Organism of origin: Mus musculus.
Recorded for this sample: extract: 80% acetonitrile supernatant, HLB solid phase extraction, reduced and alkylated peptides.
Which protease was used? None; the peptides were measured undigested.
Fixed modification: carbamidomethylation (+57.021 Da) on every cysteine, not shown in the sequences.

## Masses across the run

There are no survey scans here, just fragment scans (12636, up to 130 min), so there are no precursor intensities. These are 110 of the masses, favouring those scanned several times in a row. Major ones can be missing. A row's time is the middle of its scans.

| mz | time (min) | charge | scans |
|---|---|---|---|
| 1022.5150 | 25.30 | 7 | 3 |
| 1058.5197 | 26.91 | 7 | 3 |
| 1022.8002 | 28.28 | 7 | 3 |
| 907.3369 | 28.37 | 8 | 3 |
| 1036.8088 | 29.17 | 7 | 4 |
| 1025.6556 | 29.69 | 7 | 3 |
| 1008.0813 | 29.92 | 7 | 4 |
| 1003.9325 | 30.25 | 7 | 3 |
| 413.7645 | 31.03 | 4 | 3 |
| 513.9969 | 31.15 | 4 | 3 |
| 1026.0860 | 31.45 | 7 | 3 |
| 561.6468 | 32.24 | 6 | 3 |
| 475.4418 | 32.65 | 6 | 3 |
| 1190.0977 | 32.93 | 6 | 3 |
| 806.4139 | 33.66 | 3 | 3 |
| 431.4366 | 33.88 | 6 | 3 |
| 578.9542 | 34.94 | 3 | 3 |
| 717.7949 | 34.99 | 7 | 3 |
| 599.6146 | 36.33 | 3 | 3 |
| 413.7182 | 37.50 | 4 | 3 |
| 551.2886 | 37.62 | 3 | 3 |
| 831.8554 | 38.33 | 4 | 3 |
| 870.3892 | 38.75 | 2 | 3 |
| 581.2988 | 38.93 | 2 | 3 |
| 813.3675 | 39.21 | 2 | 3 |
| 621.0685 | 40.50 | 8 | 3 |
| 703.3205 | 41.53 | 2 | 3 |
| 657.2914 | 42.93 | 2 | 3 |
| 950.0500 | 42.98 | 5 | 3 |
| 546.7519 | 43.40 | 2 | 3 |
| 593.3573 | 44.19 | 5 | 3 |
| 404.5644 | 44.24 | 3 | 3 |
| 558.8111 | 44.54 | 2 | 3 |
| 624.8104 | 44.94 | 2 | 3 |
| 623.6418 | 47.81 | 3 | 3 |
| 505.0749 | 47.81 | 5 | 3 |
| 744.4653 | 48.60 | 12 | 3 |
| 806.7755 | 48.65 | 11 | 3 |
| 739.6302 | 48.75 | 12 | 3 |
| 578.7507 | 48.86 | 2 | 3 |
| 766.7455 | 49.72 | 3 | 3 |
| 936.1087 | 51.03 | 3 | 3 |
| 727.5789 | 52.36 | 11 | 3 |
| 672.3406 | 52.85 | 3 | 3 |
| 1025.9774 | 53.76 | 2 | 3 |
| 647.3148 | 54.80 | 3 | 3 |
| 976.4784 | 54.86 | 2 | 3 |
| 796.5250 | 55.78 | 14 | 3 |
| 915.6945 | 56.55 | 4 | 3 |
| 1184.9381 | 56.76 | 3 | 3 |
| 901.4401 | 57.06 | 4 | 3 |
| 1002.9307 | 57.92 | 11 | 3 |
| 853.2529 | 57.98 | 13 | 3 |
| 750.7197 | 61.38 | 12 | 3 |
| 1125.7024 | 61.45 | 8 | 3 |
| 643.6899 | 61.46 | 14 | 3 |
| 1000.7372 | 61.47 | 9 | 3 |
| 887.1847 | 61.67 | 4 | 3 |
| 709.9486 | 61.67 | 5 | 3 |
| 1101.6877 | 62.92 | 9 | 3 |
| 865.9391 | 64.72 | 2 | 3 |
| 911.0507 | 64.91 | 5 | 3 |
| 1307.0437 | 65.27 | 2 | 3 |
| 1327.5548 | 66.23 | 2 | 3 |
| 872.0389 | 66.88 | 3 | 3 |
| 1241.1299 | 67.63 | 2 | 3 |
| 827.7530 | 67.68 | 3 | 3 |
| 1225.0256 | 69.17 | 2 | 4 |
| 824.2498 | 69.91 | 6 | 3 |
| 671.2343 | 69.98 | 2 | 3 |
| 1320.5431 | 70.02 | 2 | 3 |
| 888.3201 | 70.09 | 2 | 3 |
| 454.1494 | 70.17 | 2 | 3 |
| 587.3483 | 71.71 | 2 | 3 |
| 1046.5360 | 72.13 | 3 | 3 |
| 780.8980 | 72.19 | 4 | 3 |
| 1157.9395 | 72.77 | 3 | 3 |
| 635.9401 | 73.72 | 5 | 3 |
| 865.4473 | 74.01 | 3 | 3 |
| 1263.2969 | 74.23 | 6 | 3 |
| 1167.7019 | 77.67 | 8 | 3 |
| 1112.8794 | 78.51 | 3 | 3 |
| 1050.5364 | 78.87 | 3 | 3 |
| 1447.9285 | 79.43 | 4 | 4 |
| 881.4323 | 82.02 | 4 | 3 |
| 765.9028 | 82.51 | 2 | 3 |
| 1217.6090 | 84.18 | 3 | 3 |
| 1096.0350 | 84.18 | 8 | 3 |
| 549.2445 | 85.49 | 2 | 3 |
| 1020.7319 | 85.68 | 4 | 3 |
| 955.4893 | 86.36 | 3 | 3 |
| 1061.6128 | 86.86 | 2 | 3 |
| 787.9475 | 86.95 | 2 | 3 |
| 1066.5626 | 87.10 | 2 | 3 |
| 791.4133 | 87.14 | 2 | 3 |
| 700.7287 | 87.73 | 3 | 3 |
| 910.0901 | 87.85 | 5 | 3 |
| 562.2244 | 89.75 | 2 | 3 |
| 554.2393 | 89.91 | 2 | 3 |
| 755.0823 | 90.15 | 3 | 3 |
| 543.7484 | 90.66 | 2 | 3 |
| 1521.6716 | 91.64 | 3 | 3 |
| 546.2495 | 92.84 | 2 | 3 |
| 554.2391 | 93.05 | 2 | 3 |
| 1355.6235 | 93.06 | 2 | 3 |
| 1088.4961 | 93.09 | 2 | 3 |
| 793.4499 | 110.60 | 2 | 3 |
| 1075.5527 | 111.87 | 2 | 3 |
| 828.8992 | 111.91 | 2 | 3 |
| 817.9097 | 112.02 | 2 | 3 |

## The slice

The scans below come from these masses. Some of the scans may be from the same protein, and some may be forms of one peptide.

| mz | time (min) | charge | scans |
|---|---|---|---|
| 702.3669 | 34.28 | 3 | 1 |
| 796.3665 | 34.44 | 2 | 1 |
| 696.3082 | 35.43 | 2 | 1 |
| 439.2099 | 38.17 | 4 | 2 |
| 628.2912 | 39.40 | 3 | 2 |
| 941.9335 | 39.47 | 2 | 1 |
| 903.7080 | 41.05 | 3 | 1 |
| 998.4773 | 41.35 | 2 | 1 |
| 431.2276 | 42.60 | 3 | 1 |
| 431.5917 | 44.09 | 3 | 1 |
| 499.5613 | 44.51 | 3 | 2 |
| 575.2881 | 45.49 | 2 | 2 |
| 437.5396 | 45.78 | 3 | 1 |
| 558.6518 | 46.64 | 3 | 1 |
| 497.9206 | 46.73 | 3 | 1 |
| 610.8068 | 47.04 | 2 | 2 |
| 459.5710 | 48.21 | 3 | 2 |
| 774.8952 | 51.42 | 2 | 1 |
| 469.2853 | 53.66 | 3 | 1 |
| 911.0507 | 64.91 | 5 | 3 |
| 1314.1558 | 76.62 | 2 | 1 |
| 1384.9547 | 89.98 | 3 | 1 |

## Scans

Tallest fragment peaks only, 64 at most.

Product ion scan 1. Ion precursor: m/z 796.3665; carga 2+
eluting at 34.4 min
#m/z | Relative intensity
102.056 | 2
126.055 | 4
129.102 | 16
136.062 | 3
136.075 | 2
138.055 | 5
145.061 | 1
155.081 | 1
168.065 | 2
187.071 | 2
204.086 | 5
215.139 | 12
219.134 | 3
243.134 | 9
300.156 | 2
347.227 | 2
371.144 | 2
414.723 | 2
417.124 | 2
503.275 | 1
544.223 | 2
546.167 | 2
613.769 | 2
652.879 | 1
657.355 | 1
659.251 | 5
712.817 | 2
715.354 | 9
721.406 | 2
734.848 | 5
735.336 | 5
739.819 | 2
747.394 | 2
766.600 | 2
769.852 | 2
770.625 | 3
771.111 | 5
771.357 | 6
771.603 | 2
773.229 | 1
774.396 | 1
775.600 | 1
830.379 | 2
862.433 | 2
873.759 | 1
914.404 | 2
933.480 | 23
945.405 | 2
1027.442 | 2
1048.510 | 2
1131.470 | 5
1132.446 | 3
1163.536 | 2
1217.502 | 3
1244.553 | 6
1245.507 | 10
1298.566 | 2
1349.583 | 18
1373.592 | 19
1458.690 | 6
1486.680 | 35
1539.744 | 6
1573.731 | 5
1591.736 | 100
Annotation:
1486.680 → b13
933.480 → y8
1373.592 → b12
1349.583 → y12
215.139 → a2
1245.507 → b11
243.134 → b2
715.354 → int PDRSMK
1458.690 → a13
735.336 → b13-NH3^2
659.251 → b6
734.848 → b13-H2O^2
219.134 → y2
1217.502 → a11
1048.510 → y9
1163.536 → y10
347.227 → y3
300.156 → b3
721.406 → y6
1027.442 → b9
102.056 → imm. E
417.124 → int GEDD
187.071 → int EG
544.223 → b5
739.819 → y13^2
503.275 → int RSMK
Proposed peptides:
1) LEGEDDPDRSMKLS: 0.99

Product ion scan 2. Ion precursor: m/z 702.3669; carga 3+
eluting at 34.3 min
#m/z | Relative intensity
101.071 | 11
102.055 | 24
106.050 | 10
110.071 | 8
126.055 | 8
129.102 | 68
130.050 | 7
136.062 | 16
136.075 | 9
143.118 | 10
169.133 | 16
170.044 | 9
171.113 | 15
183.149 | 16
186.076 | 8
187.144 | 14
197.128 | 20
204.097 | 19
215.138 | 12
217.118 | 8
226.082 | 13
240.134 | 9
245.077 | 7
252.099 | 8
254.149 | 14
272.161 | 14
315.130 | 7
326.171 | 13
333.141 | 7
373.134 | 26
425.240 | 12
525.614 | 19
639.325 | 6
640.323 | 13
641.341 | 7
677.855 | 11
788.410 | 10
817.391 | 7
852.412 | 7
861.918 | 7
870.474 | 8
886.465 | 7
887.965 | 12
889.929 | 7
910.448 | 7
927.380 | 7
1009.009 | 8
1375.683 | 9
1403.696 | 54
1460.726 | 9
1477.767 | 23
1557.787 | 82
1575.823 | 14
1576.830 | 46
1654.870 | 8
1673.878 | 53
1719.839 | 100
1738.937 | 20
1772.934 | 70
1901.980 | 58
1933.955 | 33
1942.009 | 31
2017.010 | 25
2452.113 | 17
Annotation:
1772.934 → b16
1901.980 → b17
1673.878 → b15
1576.830 → b14
102.055 → imm. E
197.128 → b2
204.097 → y2
169.133 → a2
326.171 → int PID
425.240 → b4
110.071 → imm. H
889.929 → y16-NH3^2
315.130 → y3-H2O
333.141 → y3
639.325 → b6
Proposed peptides:
1) VPIDVDKTKVHNTEPVENA: 0.90

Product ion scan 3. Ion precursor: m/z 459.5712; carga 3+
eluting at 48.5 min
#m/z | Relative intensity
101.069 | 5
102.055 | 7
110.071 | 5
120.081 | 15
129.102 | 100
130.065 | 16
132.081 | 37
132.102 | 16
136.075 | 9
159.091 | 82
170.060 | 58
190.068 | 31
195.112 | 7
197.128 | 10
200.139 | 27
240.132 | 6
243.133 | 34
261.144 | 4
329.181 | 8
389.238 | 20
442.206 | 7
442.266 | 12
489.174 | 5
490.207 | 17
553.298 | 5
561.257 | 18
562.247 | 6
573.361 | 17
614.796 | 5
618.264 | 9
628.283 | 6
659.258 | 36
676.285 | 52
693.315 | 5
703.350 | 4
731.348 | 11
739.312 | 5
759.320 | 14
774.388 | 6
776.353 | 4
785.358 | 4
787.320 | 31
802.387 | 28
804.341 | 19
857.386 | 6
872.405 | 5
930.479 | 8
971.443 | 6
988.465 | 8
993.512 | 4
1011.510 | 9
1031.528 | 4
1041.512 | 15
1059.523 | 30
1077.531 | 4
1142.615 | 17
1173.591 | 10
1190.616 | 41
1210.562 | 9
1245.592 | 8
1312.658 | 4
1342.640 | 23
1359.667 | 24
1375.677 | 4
Annotation:
159.091 → imm. W
676.285 → b5
1190.616 → y10
659.258 → b5-NH3
243.133 → y2-H2O
787.320 → b6-NH3
389.238 → y3
804.341 → b6
561.257 → b4
490.207 → int SRMD
573.361 → y5
132.102 → y1
442.266 → y4-H2O
1173.591 → y10-NH3
329.181 → int AKE
988.465 → b8
1245.592 → b10
102.055 → imm. E
971.443 → b8-NH3
101.069 → imm. Q
614.796 → b10-NH3^2
776.353 → a6
261.144 → y2
Proposed peptides:
1) WSRMDQLAKEL: 0.99

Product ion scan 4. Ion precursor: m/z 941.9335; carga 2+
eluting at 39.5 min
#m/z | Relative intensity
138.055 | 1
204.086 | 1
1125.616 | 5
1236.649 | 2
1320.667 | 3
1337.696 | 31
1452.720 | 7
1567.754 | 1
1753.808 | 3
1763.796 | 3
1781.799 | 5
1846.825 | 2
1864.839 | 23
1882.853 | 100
Annotation:
1882.853 → prec
1337.696 → y11
1452.720 → y12
1125.616 → y9
1753.808 → y15
1320.667 → y11-NH3
1763.796 → b15
1567.754 → y13
Proposed peptides:
1) EGEDDPDRSMKLSFRT: 0.90

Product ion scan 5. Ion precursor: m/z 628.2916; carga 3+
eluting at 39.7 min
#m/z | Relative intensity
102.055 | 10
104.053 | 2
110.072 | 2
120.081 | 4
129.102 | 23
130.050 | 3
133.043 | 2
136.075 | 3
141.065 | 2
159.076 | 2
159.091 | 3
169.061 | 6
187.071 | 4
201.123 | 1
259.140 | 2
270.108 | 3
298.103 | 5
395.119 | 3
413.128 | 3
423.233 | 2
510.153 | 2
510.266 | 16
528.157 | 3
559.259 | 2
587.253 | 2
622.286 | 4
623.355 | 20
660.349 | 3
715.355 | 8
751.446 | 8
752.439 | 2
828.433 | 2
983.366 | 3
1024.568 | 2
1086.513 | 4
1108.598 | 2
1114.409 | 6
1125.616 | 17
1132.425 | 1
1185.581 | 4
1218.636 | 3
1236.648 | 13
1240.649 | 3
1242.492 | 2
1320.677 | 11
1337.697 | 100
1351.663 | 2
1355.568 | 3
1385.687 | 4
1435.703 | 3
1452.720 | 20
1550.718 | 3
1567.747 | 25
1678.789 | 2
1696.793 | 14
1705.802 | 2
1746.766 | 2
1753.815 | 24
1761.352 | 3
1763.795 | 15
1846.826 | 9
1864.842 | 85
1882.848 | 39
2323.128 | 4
Same neutral mass as scan 4, in a different charge state and at about the same time. The peaks in common include that scan's b15, y9, y11, y12, y13 and y15.
Annotation:
1337.697 → y11
1882.848 → prec
1567.747 → y13
1753.815 → y15
623.355 → y5
1452.720 → y12
1125.616 → y9
510.266 → y4
1763.795 → b15
1696.793 → y14
1320.677 → y11-NH3
102.055 → a1
715.355 → int PDRSMK
751.446 → y6
169.061 → b2-H2O
1114.409 → b10-H2O
298.103 → b3-H2O
187.071 → b2
622.286 → prec-H2O^3
120.081 → imm. F
1240.649 → y10
413.128 → b4-H2O
1550.718 → y13-NH3
983.366 → b9-H2O
528.157 → b5-H2O
1435.703 → y12-NH3
660.349 → y11-H2O^2
1746.766 → b15-NH3
423.233 → y3
259.140 → y2-NH3
159.076 → a2
104.053 → imm. M
1242.492 → b11-H2O
1108.598 → y9-NH3
1678.789 → y14-H2O
1132.425 → b10
201.123 → int LS
Proposed peptides:
1) EGEDDPDRSMKLSFRT: 0.99

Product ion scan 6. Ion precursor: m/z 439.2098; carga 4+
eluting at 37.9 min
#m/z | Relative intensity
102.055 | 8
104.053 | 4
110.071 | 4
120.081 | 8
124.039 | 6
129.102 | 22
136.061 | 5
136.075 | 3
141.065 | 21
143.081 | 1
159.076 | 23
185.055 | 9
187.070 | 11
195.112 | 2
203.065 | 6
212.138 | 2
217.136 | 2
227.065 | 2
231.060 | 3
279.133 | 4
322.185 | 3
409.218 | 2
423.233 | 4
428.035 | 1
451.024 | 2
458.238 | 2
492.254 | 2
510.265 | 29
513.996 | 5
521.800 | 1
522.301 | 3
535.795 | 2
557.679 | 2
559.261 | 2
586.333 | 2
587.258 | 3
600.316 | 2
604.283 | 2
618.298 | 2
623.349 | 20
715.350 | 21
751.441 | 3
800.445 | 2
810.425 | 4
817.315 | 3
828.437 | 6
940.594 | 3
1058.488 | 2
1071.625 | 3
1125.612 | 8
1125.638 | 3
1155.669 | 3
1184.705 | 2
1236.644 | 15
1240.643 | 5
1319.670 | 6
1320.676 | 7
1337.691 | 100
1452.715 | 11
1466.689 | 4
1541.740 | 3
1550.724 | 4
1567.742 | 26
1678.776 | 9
Compared with scan 4, this peptide measures about 129.04 Da lighter. Recurring here: that scan's y9, y11, y12 and y13.
Annotation:
1337.691 → y11
510.265 → y4
1567.742 → y13
159.076 → a2
715.350 → int PDRSMK
623.349 → y5
1452.715 → y12
187.070 → b2
1678.776 → y14-H2O
1125.612 → y9
120.081 → imm. F
102.055 → y1-H2O
1320.676 → y11-NH3
203.065 → int DD-CO
1319.670 → y11-H2O
1240.643 → y10
423.233 → y3
104.053 → imm. M
1550.724 → y13-NH3
231.060 → int DD
587.258 → int PDRSM
751.441 → y6
492.254 → y4-H2O
Proposed peptides:
1) GEDDPDRSMKLSFRT: 0.99

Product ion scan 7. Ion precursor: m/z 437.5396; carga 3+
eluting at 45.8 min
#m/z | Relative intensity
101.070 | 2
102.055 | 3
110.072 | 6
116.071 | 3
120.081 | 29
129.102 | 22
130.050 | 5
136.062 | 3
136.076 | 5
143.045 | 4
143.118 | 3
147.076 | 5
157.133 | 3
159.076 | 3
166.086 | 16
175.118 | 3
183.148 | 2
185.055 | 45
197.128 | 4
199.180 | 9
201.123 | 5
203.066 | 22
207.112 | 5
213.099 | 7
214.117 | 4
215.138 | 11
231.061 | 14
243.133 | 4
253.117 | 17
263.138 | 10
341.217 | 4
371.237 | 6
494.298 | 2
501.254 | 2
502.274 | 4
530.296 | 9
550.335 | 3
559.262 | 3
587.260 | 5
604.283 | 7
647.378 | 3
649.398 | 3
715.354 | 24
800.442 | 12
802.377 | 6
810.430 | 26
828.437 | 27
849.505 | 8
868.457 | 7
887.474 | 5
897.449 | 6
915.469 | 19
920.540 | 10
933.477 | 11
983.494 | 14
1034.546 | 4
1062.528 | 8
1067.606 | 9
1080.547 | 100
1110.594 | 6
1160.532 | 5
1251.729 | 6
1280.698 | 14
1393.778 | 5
Annotation:
1080.547 → y9
120.081 → imm. F
715.354 → int PDRSMK
203.066 → a2
253.117 → y2
166.086 → y1
983.494 → y8
231.061 → b2
1062.528 → y9-H2O
587.260 → int PDRSM
494.298 → y4
Proposed peptides:
1) DDPDRSMKLSF: 0.95

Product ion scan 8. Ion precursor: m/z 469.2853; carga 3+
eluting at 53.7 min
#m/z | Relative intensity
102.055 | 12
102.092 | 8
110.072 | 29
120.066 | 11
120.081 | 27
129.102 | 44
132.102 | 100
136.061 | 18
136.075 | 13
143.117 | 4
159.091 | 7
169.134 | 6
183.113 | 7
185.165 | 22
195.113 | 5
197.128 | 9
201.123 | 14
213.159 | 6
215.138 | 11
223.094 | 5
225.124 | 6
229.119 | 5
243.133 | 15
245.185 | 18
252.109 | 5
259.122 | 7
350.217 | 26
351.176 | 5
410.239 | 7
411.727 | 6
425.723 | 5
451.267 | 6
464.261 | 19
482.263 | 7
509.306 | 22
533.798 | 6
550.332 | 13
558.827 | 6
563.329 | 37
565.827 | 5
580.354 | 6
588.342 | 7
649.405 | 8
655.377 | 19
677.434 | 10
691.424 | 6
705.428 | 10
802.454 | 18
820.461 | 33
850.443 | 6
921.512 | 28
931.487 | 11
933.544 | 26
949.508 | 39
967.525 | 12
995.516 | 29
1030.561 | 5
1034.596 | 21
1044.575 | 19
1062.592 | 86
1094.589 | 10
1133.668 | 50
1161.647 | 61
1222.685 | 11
Annotation:
132.102 → y1
1062.592 → b9
1161.647 → b10
1133.668 → a10
563.329 → b5
820.461 → b7
110.072 → imm. H
350.217 → b3
933.544 → b8
185.165 → a2
1034.596 → a9
1044.575 → b9-H2O
464.261 → b4
245.185 → y2
802.454 → b7-H2O
243.133 → int EL
201.123 → int EV-CO
102.055 → imm. E
215.138 → int EL-CO
588.342 → y10-H2O^2
691.424 → b6
213.159 → b2
225.124 → int EL-H2O
351.176 → int VHN
252.109 → int HN
229.119 → int EV
Proposed peptides:
1) LVHNVKELEVLL: 0.99

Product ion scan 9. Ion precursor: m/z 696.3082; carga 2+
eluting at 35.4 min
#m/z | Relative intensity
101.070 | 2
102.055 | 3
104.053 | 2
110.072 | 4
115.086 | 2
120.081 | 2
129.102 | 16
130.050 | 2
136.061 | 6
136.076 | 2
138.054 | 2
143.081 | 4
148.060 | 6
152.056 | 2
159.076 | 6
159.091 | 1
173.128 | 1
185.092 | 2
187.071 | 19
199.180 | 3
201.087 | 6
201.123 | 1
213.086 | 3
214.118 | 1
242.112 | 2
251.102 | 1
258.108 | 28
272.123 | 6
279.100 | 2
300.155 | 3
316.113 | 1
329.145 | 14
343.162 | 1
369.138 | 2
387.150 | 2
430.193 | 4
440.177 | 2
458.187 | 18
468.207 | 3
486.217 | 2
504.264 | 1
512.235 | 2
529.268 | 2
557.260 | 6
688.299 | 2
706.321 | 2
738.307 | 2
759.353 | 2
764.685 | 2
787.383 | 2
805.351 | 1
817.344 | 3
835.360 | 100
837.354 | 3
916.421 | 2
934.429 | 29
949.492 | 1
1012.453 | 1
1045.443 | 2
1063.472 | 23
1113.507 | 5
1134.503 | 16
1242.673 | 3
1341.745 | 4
Annotation:
835.360 → y7
934.429 → y8
258.108 → b3
1063.472 → y9
187.071 → b2
458.187 → b5
1134.503 → y10
329.145 → b4
159.076 → a2
557.260 → b6
148.060 → y1
272.123 → int AAE
201.087 → int AE
1113.507 → b11
143.081 → int AA
430.193 → a5
817.344 → y7-H2O
102.055 → imm. E
300.155 → int AEV
440.177 → b5-H2O
104.053 → imm. M
279.100 → y2
115.086 → int AA-CO
916.421 → y8-H2O
738.307 → y6
130.050 → y1-H2O
185.092 → int PS
214.118 → int AAA
343.162 → int AAAE
Proposed peptides:
1) DAAAEVPSRDTME: 0.99

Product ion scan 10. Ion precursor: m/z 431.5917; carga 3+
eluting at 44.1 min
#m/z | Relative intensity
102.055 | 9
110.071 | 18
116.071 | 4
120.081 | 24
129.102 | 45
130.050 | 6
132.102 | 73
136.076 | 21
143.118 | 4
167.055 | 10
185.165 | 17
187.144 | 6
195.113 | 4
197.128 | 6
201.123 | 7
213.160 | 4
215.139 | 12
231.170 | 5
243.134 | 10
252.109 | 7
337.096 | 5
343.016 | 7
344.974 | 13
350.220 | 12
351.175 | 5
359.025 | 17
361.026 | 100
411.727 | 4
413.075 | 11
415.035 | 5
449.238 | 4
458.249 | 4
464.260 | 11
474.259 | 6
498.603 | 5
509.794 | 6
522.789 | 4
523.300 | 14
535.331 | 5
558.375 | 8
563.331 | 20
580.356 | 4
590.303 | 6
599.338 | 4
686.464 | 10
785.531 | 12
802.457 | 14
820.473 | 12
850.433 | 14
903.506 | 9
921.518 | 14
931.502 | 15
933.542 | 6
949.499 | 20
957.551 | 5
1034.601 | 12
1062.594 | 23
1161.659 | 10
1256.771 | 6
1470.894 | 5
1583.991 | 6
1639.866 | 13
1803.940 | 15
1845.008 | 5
Compared with scan 8, this peptide measures about 113.08 Da lighter. The peaks in common include scan 8's b3, b4, b5, b7, b8, b9, b10 and y1.
Annotation:
132.102 → y1
1062.594 → b9
563.331 → b5
110.071 → imm. H
185.165 → a2
802.457 → b7-H2O
1034.601 → a9
820.473 → b7
350.220 → b3
464.260 → b4
1161.659 → b10
102.055 → imm. E
933.542 → b8
231.170 → y2
535.331 → a5
351.175 → int VHN
213.160 → b2
522.789 → b9-H2O^2
Proposed peptides:
1) LVHNVKELEVL: 0.99

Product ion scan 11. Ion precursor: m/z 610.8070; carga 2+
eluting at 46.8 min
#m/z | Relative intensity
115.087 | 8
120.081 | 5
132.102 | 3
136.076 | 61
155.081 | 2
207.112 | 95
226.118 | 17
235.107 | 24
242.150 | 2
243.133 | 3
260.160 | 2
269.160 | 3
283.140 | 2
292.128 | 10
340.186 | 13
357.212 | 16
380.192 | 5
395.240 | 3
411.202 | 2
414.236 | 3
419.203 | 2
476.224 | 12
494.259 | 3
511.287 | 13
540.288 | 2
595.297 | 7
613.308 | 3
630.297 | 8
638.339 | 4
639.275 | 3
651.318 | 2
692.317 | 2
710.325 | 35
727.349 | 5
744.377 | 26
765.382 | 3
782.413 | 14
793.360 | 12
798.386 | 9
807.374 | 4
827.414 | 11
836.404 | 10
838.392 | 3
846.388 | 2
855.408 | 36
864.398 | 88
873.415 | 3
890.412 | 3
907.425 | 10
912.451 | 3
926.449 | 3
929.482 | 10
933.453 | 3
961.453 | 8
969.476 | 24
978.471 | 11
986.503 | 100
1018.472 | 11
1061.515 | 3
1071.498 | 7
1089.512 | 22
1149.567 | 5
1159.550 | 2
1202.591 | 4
Annotation:
986.503 → y9
207.112 → a2
864.398 → b8
136.076 → imm. Y
710.325 → b6
235.107 → b2
969.476 → y9-NH3
1089.512 → b10
226.118 → int PQ
357.212 → y3
782.413 → y7
511.287 → y5
340.186 → y3-NH3
476.224 → int GFRD
929.482 → y8
836.404 → a8
292.128 → b3
961.453 → b9
1071.498 → b10-H2O
595.297 → b5
1149.567 → y10
380.192 → int PGPQ
120.081 → imm. F
807.374 → b7
933.453 → a9
765.382 → y7-NH3
132.102 → y1
243.133 → y2-NH3
494.259 → y5-NH3
1061.515 → a10
912.451 → y8-NH3
414.236 → y4
155.081 → int PG
242.150 → y2-H2O
260.160 → y2
283.140 → int GPQ
419.203 → int FRD
846.388 → b8-H2O
692.317 → b6-H2O
Proposed peptides:
1) AYGFRDPGPQL: 0.99

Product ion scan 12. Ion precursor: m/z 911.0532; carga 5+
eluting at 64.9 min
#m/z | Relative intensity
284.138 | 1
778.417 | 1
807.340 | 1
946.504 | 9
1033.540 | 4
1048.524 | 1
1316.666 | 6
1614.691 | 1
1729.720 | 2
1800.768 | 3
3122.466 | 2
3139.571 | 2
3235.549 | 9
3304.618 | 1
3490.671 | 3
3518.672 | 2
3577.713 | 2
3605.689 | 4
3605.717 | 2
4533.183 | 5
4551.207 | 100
Annotation: nothing assigned
Proposed peptides: no confident match

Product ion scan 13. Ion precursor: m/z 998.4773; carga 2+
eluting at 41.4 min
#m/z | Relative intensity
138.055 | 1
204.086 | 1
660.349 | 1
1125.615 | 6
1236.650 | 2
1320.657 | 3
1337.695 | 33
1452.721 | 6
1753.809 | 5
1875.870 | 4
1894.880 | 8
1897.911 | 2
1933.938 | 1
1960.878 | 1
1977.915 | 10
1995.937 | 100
Compared with scan 5, the neutral mass is about 113.09 Da heavier. Recurring here: that scan's y9, y11, y12 and y15.
Annotation:
1995.937 → prec
1337.695 → y11
1452.721 → y12
1125.615 → y9
1753.809 → y15
1320.657 → y11-NH3
660.349 → y11-H2O^2
Proposed peptides:
1) LEGEDDPDRSMKLSFRT: 0.90

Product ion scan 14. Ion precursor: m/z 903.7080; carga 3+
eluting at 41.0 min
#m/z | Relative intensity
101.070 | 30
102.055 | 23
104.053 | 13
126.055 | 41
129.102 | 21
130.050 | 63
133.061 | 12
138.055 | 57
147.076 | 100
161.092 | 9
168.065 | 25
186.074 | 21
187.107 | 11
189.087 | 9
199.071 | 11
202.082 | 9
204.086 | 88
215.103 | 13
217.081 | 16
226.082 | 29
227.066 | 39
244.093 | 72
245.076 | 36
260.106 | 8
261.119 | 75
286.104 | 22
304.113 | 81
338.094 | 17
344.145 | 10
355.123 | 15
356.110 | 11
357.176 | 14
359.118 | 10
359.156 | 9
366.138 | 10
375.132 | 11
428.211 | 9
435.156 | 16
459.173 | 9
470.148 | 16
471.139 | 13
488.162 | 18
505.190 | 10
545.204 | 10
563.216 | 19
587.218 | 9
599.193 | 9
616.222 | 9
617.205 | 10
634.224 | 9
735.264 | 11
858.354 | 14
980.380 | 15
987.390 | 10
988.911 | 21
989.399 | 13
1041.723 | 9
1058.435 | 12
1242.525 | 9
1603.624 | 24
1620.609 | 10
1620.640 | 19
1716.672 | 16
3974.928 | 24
Annotation:
147.076 → y1
304.113 → b3
261.119 → y2
244.093 → y2-NH3
130.050 → y1-NH3
227.066 → int ED-H2O
245.076 → int ED
101.070 → imm. Q
1603.624 → b15-NH3
102.055 → imm. E
286.104 → b3-H2O
988.911 → b18^2
1620.640 → b15
563.216 → b5
488.162 → y4-NH3
435.156 → b4
217.081 → int ED-CO
858.354 → b16-H2O^2
357.176 → int LQD
215.103 → int DV
104.053 → imm. M
375.132 → int DMQ
187.107 → int DV-CO
735.264 → b7
545.204 → b5-H2O
505.190 → y4
617.205 → y5-NH3
344.145 → int DVE
359.118 → int DEN
161.092 → a2
616.222 → y5-H2O
428.211 → int ALQD
634.224 → y5
189.087 → b2
459.173 → int DVED
260.106 → int MQ
Proposed peptides:
1) TSDMQGDGEEQNKEALQDVEDENQ: 0.90

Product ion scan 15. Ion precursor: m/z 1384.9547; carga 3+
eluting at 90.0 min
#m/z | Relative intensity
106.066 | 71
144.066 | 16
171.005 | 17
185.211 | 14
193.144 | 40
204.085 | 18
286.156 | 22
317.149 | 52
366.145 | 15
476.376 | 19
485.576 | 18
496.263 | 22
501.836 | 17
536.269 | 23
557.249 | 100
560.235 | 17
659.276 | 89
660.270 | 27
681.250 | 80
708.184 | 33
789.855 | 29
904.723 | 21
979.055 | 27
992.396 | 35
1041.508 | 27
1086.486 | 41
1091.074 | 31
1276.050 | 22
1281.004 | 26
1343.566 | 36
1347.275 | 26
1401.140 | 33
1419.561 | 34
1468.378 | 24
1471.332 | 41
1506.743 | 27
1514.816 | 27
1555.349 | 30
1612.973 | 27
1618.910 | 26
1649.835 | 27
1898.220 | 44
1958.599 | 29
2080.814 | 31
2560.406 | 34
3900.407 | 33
Annotation: nothing assigned
Proposed peptides: no peptide assigned

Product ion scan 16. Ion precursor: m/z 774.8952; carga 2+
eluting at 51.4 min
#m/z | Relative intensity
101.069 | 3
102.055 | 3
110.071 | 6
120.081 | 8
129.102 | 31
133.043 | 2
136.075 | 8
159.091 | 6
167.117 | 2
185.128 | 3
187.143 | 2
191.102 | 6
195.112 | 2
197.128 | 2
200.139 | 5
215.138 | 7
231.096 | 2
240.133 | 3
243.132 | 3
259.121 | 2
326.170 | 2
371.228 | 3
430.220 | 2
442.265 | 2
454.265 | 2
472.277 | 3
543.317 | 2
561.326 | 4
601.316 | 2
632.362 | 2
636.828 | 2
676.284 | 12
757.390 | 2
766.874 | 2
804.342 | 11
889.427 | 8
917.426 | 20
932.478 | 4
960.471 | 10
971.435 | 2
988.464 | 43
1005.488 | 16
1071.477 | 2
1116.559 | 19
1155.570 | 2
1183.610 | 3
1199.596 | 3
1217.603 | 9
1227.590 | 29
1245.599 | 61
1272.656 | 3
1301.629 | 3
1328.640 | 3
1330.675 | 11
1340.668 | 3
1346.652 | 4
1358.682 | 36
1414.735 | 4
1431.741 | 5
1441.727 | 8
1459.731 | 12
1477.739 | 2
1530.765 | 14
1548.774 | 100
Relative to scan 3, this peptide measures about 172.08 Da heavier. Shared peaks include scan 3's b5, b6, b8 and b10. Shifted by that mass: that scan's y3 to 561.326 (y5 here).
Annotation:
1548.774 → prec
1245.599 → b10
988.464 → b8
1358.682 → b11
1227.590 → b10-H2O
917.426 → b7
1116.559 → b9
1459.731 → b12
676.284 → b5
804.342 → b6
960.471 → a8
1217.603 → a10
889.427 → a7
1441.727 → b12-H2O
215.138 → int LT
191.102 → y2
159.091 → imm. W
1431.741 → a12
200.139 → int AK
561.326 → y5
371.228 → int KEL
1340.668 → b11-H2O
102.055 → imm. E
185.128 → int LA
472.277 → int KELT
243.132 → int EL
101.069 → imm. Q
442.265 → int LAKE
430.220 → b3
543.317 → y5-H2O
632.362 → y6
197.128 → int LT-H2O
187.143 → int LT-CO
971.435 → b8-NH3
Proposed peptides:
1) WSRMDQLAKELTA: 0.99

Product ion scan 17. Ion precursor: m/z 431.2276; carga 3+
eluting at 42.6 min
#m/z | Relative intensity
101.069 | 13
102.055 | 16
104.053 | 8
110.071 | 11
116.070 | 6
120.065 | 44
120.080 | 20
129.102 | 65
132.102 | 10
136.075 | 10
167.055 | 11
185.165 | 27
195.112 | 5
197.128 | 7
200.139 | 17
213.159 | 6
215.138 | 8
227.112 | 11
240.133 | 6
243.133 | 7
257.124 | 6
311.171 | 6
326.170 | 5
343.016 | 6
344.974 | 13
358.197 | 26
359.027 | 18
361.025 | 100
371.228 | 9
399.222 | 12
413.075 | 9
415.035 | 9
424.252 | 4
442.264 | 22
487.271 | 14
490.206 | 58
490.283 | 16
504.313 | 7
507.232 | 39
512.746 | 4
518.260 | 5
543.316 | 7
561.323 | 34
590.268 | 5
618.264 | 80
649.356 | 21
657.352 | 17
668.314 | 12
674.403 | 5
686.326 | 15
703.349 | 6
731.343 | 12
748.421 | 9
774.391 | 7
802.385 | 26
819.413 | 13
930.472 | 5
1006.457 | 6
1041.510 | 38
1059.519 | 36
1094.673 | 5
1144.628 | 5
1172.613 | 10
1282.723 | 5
Annotation:
618.264 → b5
490.206 → b4
120.065 → y1
1041.510 → b9-H2O
1059.519 → b9
561.323 → y5
802.385 → b7
442.264 → int LAKE
102.055 → y1-H2O
490.283 → y4
101.069 → imm. Q
731.343 → b6
227.112 → b2-NH3
1172.613 → b10
371.228 → int KEL
104.053 → imm. M
215.138 → y2-H2O
543.316 → y5-H2O
774.391 → a7
703.349 → a6
590.268 → a5
674.403 → y6
930.472 → b8
Proposed peptides:
1) SRMDQLAKELT: 0.99

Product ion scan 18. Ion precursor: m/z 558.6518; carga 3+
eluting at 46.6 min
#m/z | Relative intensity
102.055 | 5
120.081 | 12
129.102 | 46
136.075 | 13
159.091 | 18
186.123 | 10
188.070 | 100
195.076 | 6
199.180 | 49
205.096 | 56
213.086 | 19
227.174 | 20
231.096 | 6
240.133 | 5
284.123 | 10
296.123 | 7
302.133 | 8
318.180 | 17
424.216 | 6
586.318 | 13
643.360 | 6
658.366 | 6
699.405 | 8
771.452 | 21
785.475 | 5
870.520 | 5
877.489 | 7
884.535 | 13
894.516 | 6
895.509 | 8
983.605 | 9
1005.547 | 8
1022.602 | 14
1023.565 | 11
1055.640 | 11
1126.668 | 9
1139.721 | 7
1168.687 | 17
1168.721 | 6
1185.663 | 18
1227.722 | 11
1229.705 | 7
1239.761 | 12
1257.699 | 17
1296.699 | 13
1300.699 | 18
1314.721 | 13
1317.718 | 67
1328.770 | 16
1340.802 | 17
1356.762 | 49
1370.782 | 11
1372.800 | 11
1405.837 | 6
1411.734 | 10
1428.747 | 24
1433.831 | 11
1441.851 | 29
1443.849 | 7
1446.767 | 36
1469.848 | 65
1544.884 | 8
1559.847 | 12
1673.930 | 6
Annotation:
1469.848 → b14
205.096 → y1
1356.762 → b13
1441.851 → a14
213.086 → b2-H2O
159.091 → imm. W
318.180 → y2
1257.699 → b12
1328.770 → a13
586.318 → b6
1372.800 → y12
284.123 → b3-H2O
1544.884 → y14
699.405 → b7
302.133 → b3
1443.849 → y13
1229.705 → a12
231.096 → b2
1673.930 → prec
102.055 → a1
Proposed peptides:
1) (ac)-STAGKVIKCKAAVLW: 0.99

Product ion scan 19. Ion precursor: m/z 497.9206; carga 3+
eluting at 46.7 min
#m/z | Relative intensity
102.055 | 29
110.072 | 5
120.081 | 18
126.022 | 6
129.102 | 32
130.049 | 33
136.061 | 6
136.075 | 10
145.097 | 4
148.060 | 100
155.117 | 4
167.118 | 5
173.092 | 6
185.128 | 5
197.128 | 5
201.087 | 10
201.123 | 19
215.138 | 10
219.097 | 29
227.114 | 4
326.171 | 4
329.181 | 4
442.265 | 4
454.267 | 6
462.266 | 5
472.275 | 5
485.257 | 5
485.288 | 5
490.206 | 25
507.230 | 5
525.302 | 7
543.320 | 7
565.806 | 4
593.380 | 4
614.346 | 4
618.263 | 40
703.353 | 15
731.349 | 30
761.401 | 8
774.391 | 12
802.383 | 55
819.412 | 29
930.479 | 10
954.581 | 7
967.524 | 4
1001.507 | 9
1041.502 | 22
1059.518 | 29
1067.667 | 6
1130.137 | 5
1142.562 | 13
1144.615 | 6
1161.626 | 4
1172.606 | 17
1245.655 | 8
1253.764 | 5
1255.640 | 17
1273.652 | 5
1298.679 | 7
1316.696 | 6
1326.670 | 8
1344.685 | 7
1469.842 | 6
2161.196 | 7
Against scan 17, the neutral mass is about 200.08 Da heavier. Shared peaks include scan 17's b4, b5, b6, b7, b8, b9 and b10. Moved by the same mass: that scan's y5 to 761.401 (y7 here).
Annotation:
148.060 → y1
802.383 → b7
618.263 → b5
130.049 → y1-H2O
731.349 → b6
219.097 → y2
102.055 → imm. E
1059.518 → b9
490.206 → b4
1041.502 → b9-H2O
1255.640 → b11-H2O
1172.606 → b10
703.353 → a6
774.391 → a7
930.479 → b8
201.087 → y2-H2O
215.138 → int LT
1326.670 → b12-H2O
1245.655 → a11
761.401 → y7
1344.685 → b12
173.092 → int TA
1144.615 → a10
1316.696 → a12
1273.652 → b11
472.275 → int KELT
197.128 → int LT-H2O
185.128 → int LA
145.097 → int TA-CO
227.114 → b2-NH3
442.265 → int LAKE
329.181 → int AKE
Proposed peptides:
1) SRMDQLAKELTAE: 0.99

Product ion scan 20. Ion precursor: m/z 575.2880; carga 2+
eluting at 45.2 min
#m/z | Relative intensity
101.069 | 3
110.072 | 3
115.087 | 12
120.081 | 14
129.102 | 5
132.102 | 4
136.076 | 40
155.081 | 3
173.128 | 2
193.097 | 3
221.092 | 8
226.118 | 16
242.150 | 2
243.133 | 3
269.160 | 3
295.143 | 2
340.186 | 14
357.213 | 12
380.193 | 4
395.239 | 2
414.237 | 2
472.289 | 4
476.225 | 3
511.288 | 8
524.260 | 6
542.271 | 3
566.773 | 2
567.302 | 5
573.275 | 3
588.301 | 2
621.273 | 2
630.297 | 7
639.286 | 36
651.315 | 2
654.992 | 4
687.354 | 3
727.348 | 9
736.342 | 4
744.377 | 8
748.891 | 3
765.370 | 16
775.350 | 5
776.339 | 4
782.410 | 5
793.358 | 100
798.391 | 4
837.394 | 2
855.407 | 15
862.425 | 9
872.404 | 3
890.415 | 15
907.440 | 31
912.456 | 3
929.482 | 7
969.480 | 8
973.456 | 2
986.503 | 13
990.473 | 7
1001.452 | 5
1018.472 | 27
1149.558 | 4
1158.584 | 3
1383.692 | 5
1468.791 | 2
Relative to scan 11, the neutral mass is about 71.04 Da lighter. Shared peaks include scan 11's y1, y3, y4, y5, y7, y8 and y9. Moved by the same mass: that scan's b3 to 221.092 (b2 here), b5 to 524.260 (b4 here), b6 to 639.286 (b5 here), b7 to 736.342 (b6 here), b8 to 793.358 (b7 here).
Annotation:
793.358 → b7
136.076 → imm. Y
639.286 → b5
1018.472 → b9
226.118 → int PQ
765.370 → a7
890.415 → b8
120.081 → imm. F
340.186 → y3-NH3
986.503 → y9
357.213 → y3
862.425 → a8
969.480 → y9-NH3
511.288 → y5
221.092 → b2
929.482 → y8
990.473 → a9
524.260 → b4
775.350 → b7-H2O
1001.452 → b9-NH3
782.410 → y7
736.342 → b6
132.102 → y1
776.339 → b7-NH3
380.193 → int PGPQ
243.133 → y2-NH3
193.097 → a2
476.225 → int GFRD
872.404 → b8-H2O
912.456 → y8-NH3
155.081 → int PG
242.150 → y2-H2O
621.273 → b5-H2O
414.237 → y4
566.773 → prec-NH3^2
Proposed peptides:
1) YGFRDPGPQL: 0.99

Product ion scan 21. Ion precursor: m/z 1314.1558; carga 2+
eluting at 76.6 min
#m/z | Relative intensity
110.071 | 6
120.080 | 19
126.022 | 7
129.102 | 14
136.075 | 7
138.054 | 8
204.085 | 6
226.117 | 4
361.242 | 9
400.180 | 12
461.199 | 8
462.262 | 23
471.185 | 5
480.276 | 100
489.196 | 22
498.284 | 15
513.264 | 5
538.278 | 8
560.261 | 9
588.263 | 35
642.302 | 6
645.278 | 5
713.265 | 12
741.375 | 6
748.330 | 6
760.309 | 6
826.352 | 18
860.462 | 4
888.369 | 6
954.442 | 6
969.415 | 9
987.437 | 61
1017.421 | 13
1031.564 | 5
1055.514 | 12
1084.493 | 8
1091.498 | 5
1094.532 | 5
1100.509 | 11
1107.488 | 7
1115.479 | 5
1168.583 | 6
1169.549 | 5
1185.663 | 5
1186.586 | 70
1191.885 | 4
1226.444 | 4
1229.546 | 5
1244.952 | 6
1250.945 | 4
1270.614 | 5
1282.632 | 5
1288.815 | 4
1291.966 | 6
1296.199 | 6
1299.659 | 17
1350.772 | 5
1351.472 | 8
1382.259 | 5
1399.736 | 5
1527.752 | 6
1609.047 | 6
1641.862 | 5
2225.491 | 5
Annotation:
1186.586 → y10
987.437 → b9
588.263 → b5
489.196 → b4
120.080 → imm. F
1299.659 → y11
400.180 → int VGDQ
713.265 → int PNDEEQ
1100.509 → b10
969.415 → b9-H2O
361.242 → y3
461.199 → a4
760.309 → b7
888.369 → b8
1168.583 → y10-H2O
1527.752 → y13
1282.632 → y11-NH3
471.185 → b4-H2O
645.278 → b6
1169.549 → y10-NH3
1229.546 → b11
860.462 → y7
Proposed peptides:
1) (pyro)-QETFVGDQVLEVIPNDEEQIKTL: 0.99

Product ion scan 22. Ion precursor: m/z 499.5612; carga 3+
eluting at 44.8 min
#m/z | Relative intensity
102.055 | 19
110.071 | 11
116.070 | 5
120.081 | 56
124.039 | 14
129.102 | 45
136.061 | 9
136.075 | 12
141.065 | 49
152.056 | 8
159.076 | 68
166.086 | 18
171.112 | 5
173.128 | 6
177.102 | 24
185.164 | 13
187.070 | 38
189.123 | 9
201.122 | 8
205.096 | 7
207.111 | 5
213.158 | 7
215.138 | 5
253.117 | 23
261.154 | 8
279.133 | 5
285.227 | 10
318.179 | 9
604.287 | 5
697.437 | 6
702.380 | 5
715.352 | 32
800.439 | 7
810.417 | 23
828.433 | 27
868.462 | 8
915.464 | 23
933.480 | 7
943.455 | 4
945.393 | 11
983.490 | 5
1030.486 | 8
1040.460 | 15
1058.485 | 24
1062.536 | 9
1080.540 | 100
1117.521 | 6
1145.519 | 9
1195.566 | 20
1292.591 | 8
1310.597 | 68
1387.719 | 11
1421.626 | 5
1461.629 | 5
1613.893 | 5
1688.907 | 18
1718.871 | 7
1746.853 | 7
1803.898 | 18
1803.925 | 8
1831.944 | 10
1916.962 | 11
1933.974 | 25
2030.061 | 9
Against scan 7, the neutral mass is about 186.06 Da heavier. Recurring here: scan 7's y1, y2, y8 and y9.
Annotation:
1080.540 → y9
159.076 → a2
1310.597 → y11
120.081 → imm. F
187.070 → b2
715.352 → int PDRSMK
253.117 → y2
1195.566 → y10
102.055 → imm. E
166.086 → y1
1062.536 → y9-H2O
868.462 → y7
1292.591 → y11-H2O
201.122 → int LS
173.128 → int LS-CO
1421.626 → y12-H2O
983.490 → y8
Proposed peptides:
1) GEDDPDRSMKLSF: 0.99

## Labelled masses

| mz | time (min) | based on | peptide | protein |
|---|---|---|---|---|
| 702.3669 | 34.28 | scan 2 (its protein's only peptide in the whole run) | VPIDVDKTKVHNTEPVENA | Nucb2 (rests on one peptide) |
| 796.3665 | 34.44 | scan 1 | LEGEDDPDRSMKLS | Chga |
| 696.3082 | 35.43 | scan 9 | DAAAEVPSRDTME | Chga |
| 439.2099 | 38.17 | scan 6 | GEDDPDRSMKLSFRT | Chga |
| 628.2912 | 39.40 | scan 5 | EGEDDPDRSMKLSFRT | Chga |
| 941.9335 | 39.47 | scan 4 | EGEDDPDRSMKLSFRT | Chga |
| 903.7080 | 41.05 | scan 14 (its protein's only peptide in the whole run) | TSDMQGDGEEQNKEALQDVEDENQ | Ywhae (rests on one peptide) |
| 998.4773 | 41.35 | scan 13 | LEGEDDPDRSMKLSFRT | Chga |
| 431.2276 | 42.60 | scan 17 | SRMDQLAKELT | Chga |
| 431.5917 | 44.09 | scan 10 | LVHNVKELEVL | Rpl32 |
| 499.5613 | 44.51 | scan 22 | GEDDPDRSMKLSF | Chga |
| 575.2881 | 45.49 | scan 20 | YGFRDPGPQL | Chga |
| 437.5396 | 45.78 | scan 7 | DDPDRSMKLSF | Chga |
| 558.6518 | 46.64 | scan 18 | (ac)-STAGKVIKCKAAVLW | Adh1 |
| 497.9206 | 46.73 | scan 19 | SRMDQLAKELTAE | Chga |
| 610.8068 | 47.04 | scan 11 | AYGFRDPGPQL | Chga |
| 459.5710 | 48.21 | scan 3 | WSRMDQLAKEL | Chga |
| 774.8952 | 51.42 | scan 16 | WSRMDQLAKELTA | Chga |
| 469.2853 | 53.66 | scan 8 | LVHNVKELEVLL | Rpl32 |
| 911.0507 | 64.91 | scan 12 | unassigned | - |
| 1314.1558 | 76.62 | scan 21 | (pyro)-QETFVGDQVLEVIPNDEEQIKTL | Cpa2 |
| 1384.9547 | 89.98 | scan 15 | unassigned | - |

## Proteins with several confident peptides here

- Scans 1, 3, 4, 5, 6, 7, 9, 11, 13, 16, 17, 19, 20 and 22: 13 peptides of Chromogranin-A (Chga, P26339). These scans cover residues 139-151, 358-371, 374-390 and 392-402 of its 463 residues.
- Scans 8 and 10: 2 peptides of Large ribosomal subunit protein eL32 (Rpl32, P62911). These scans cover residues 78-89 of its 135 residues.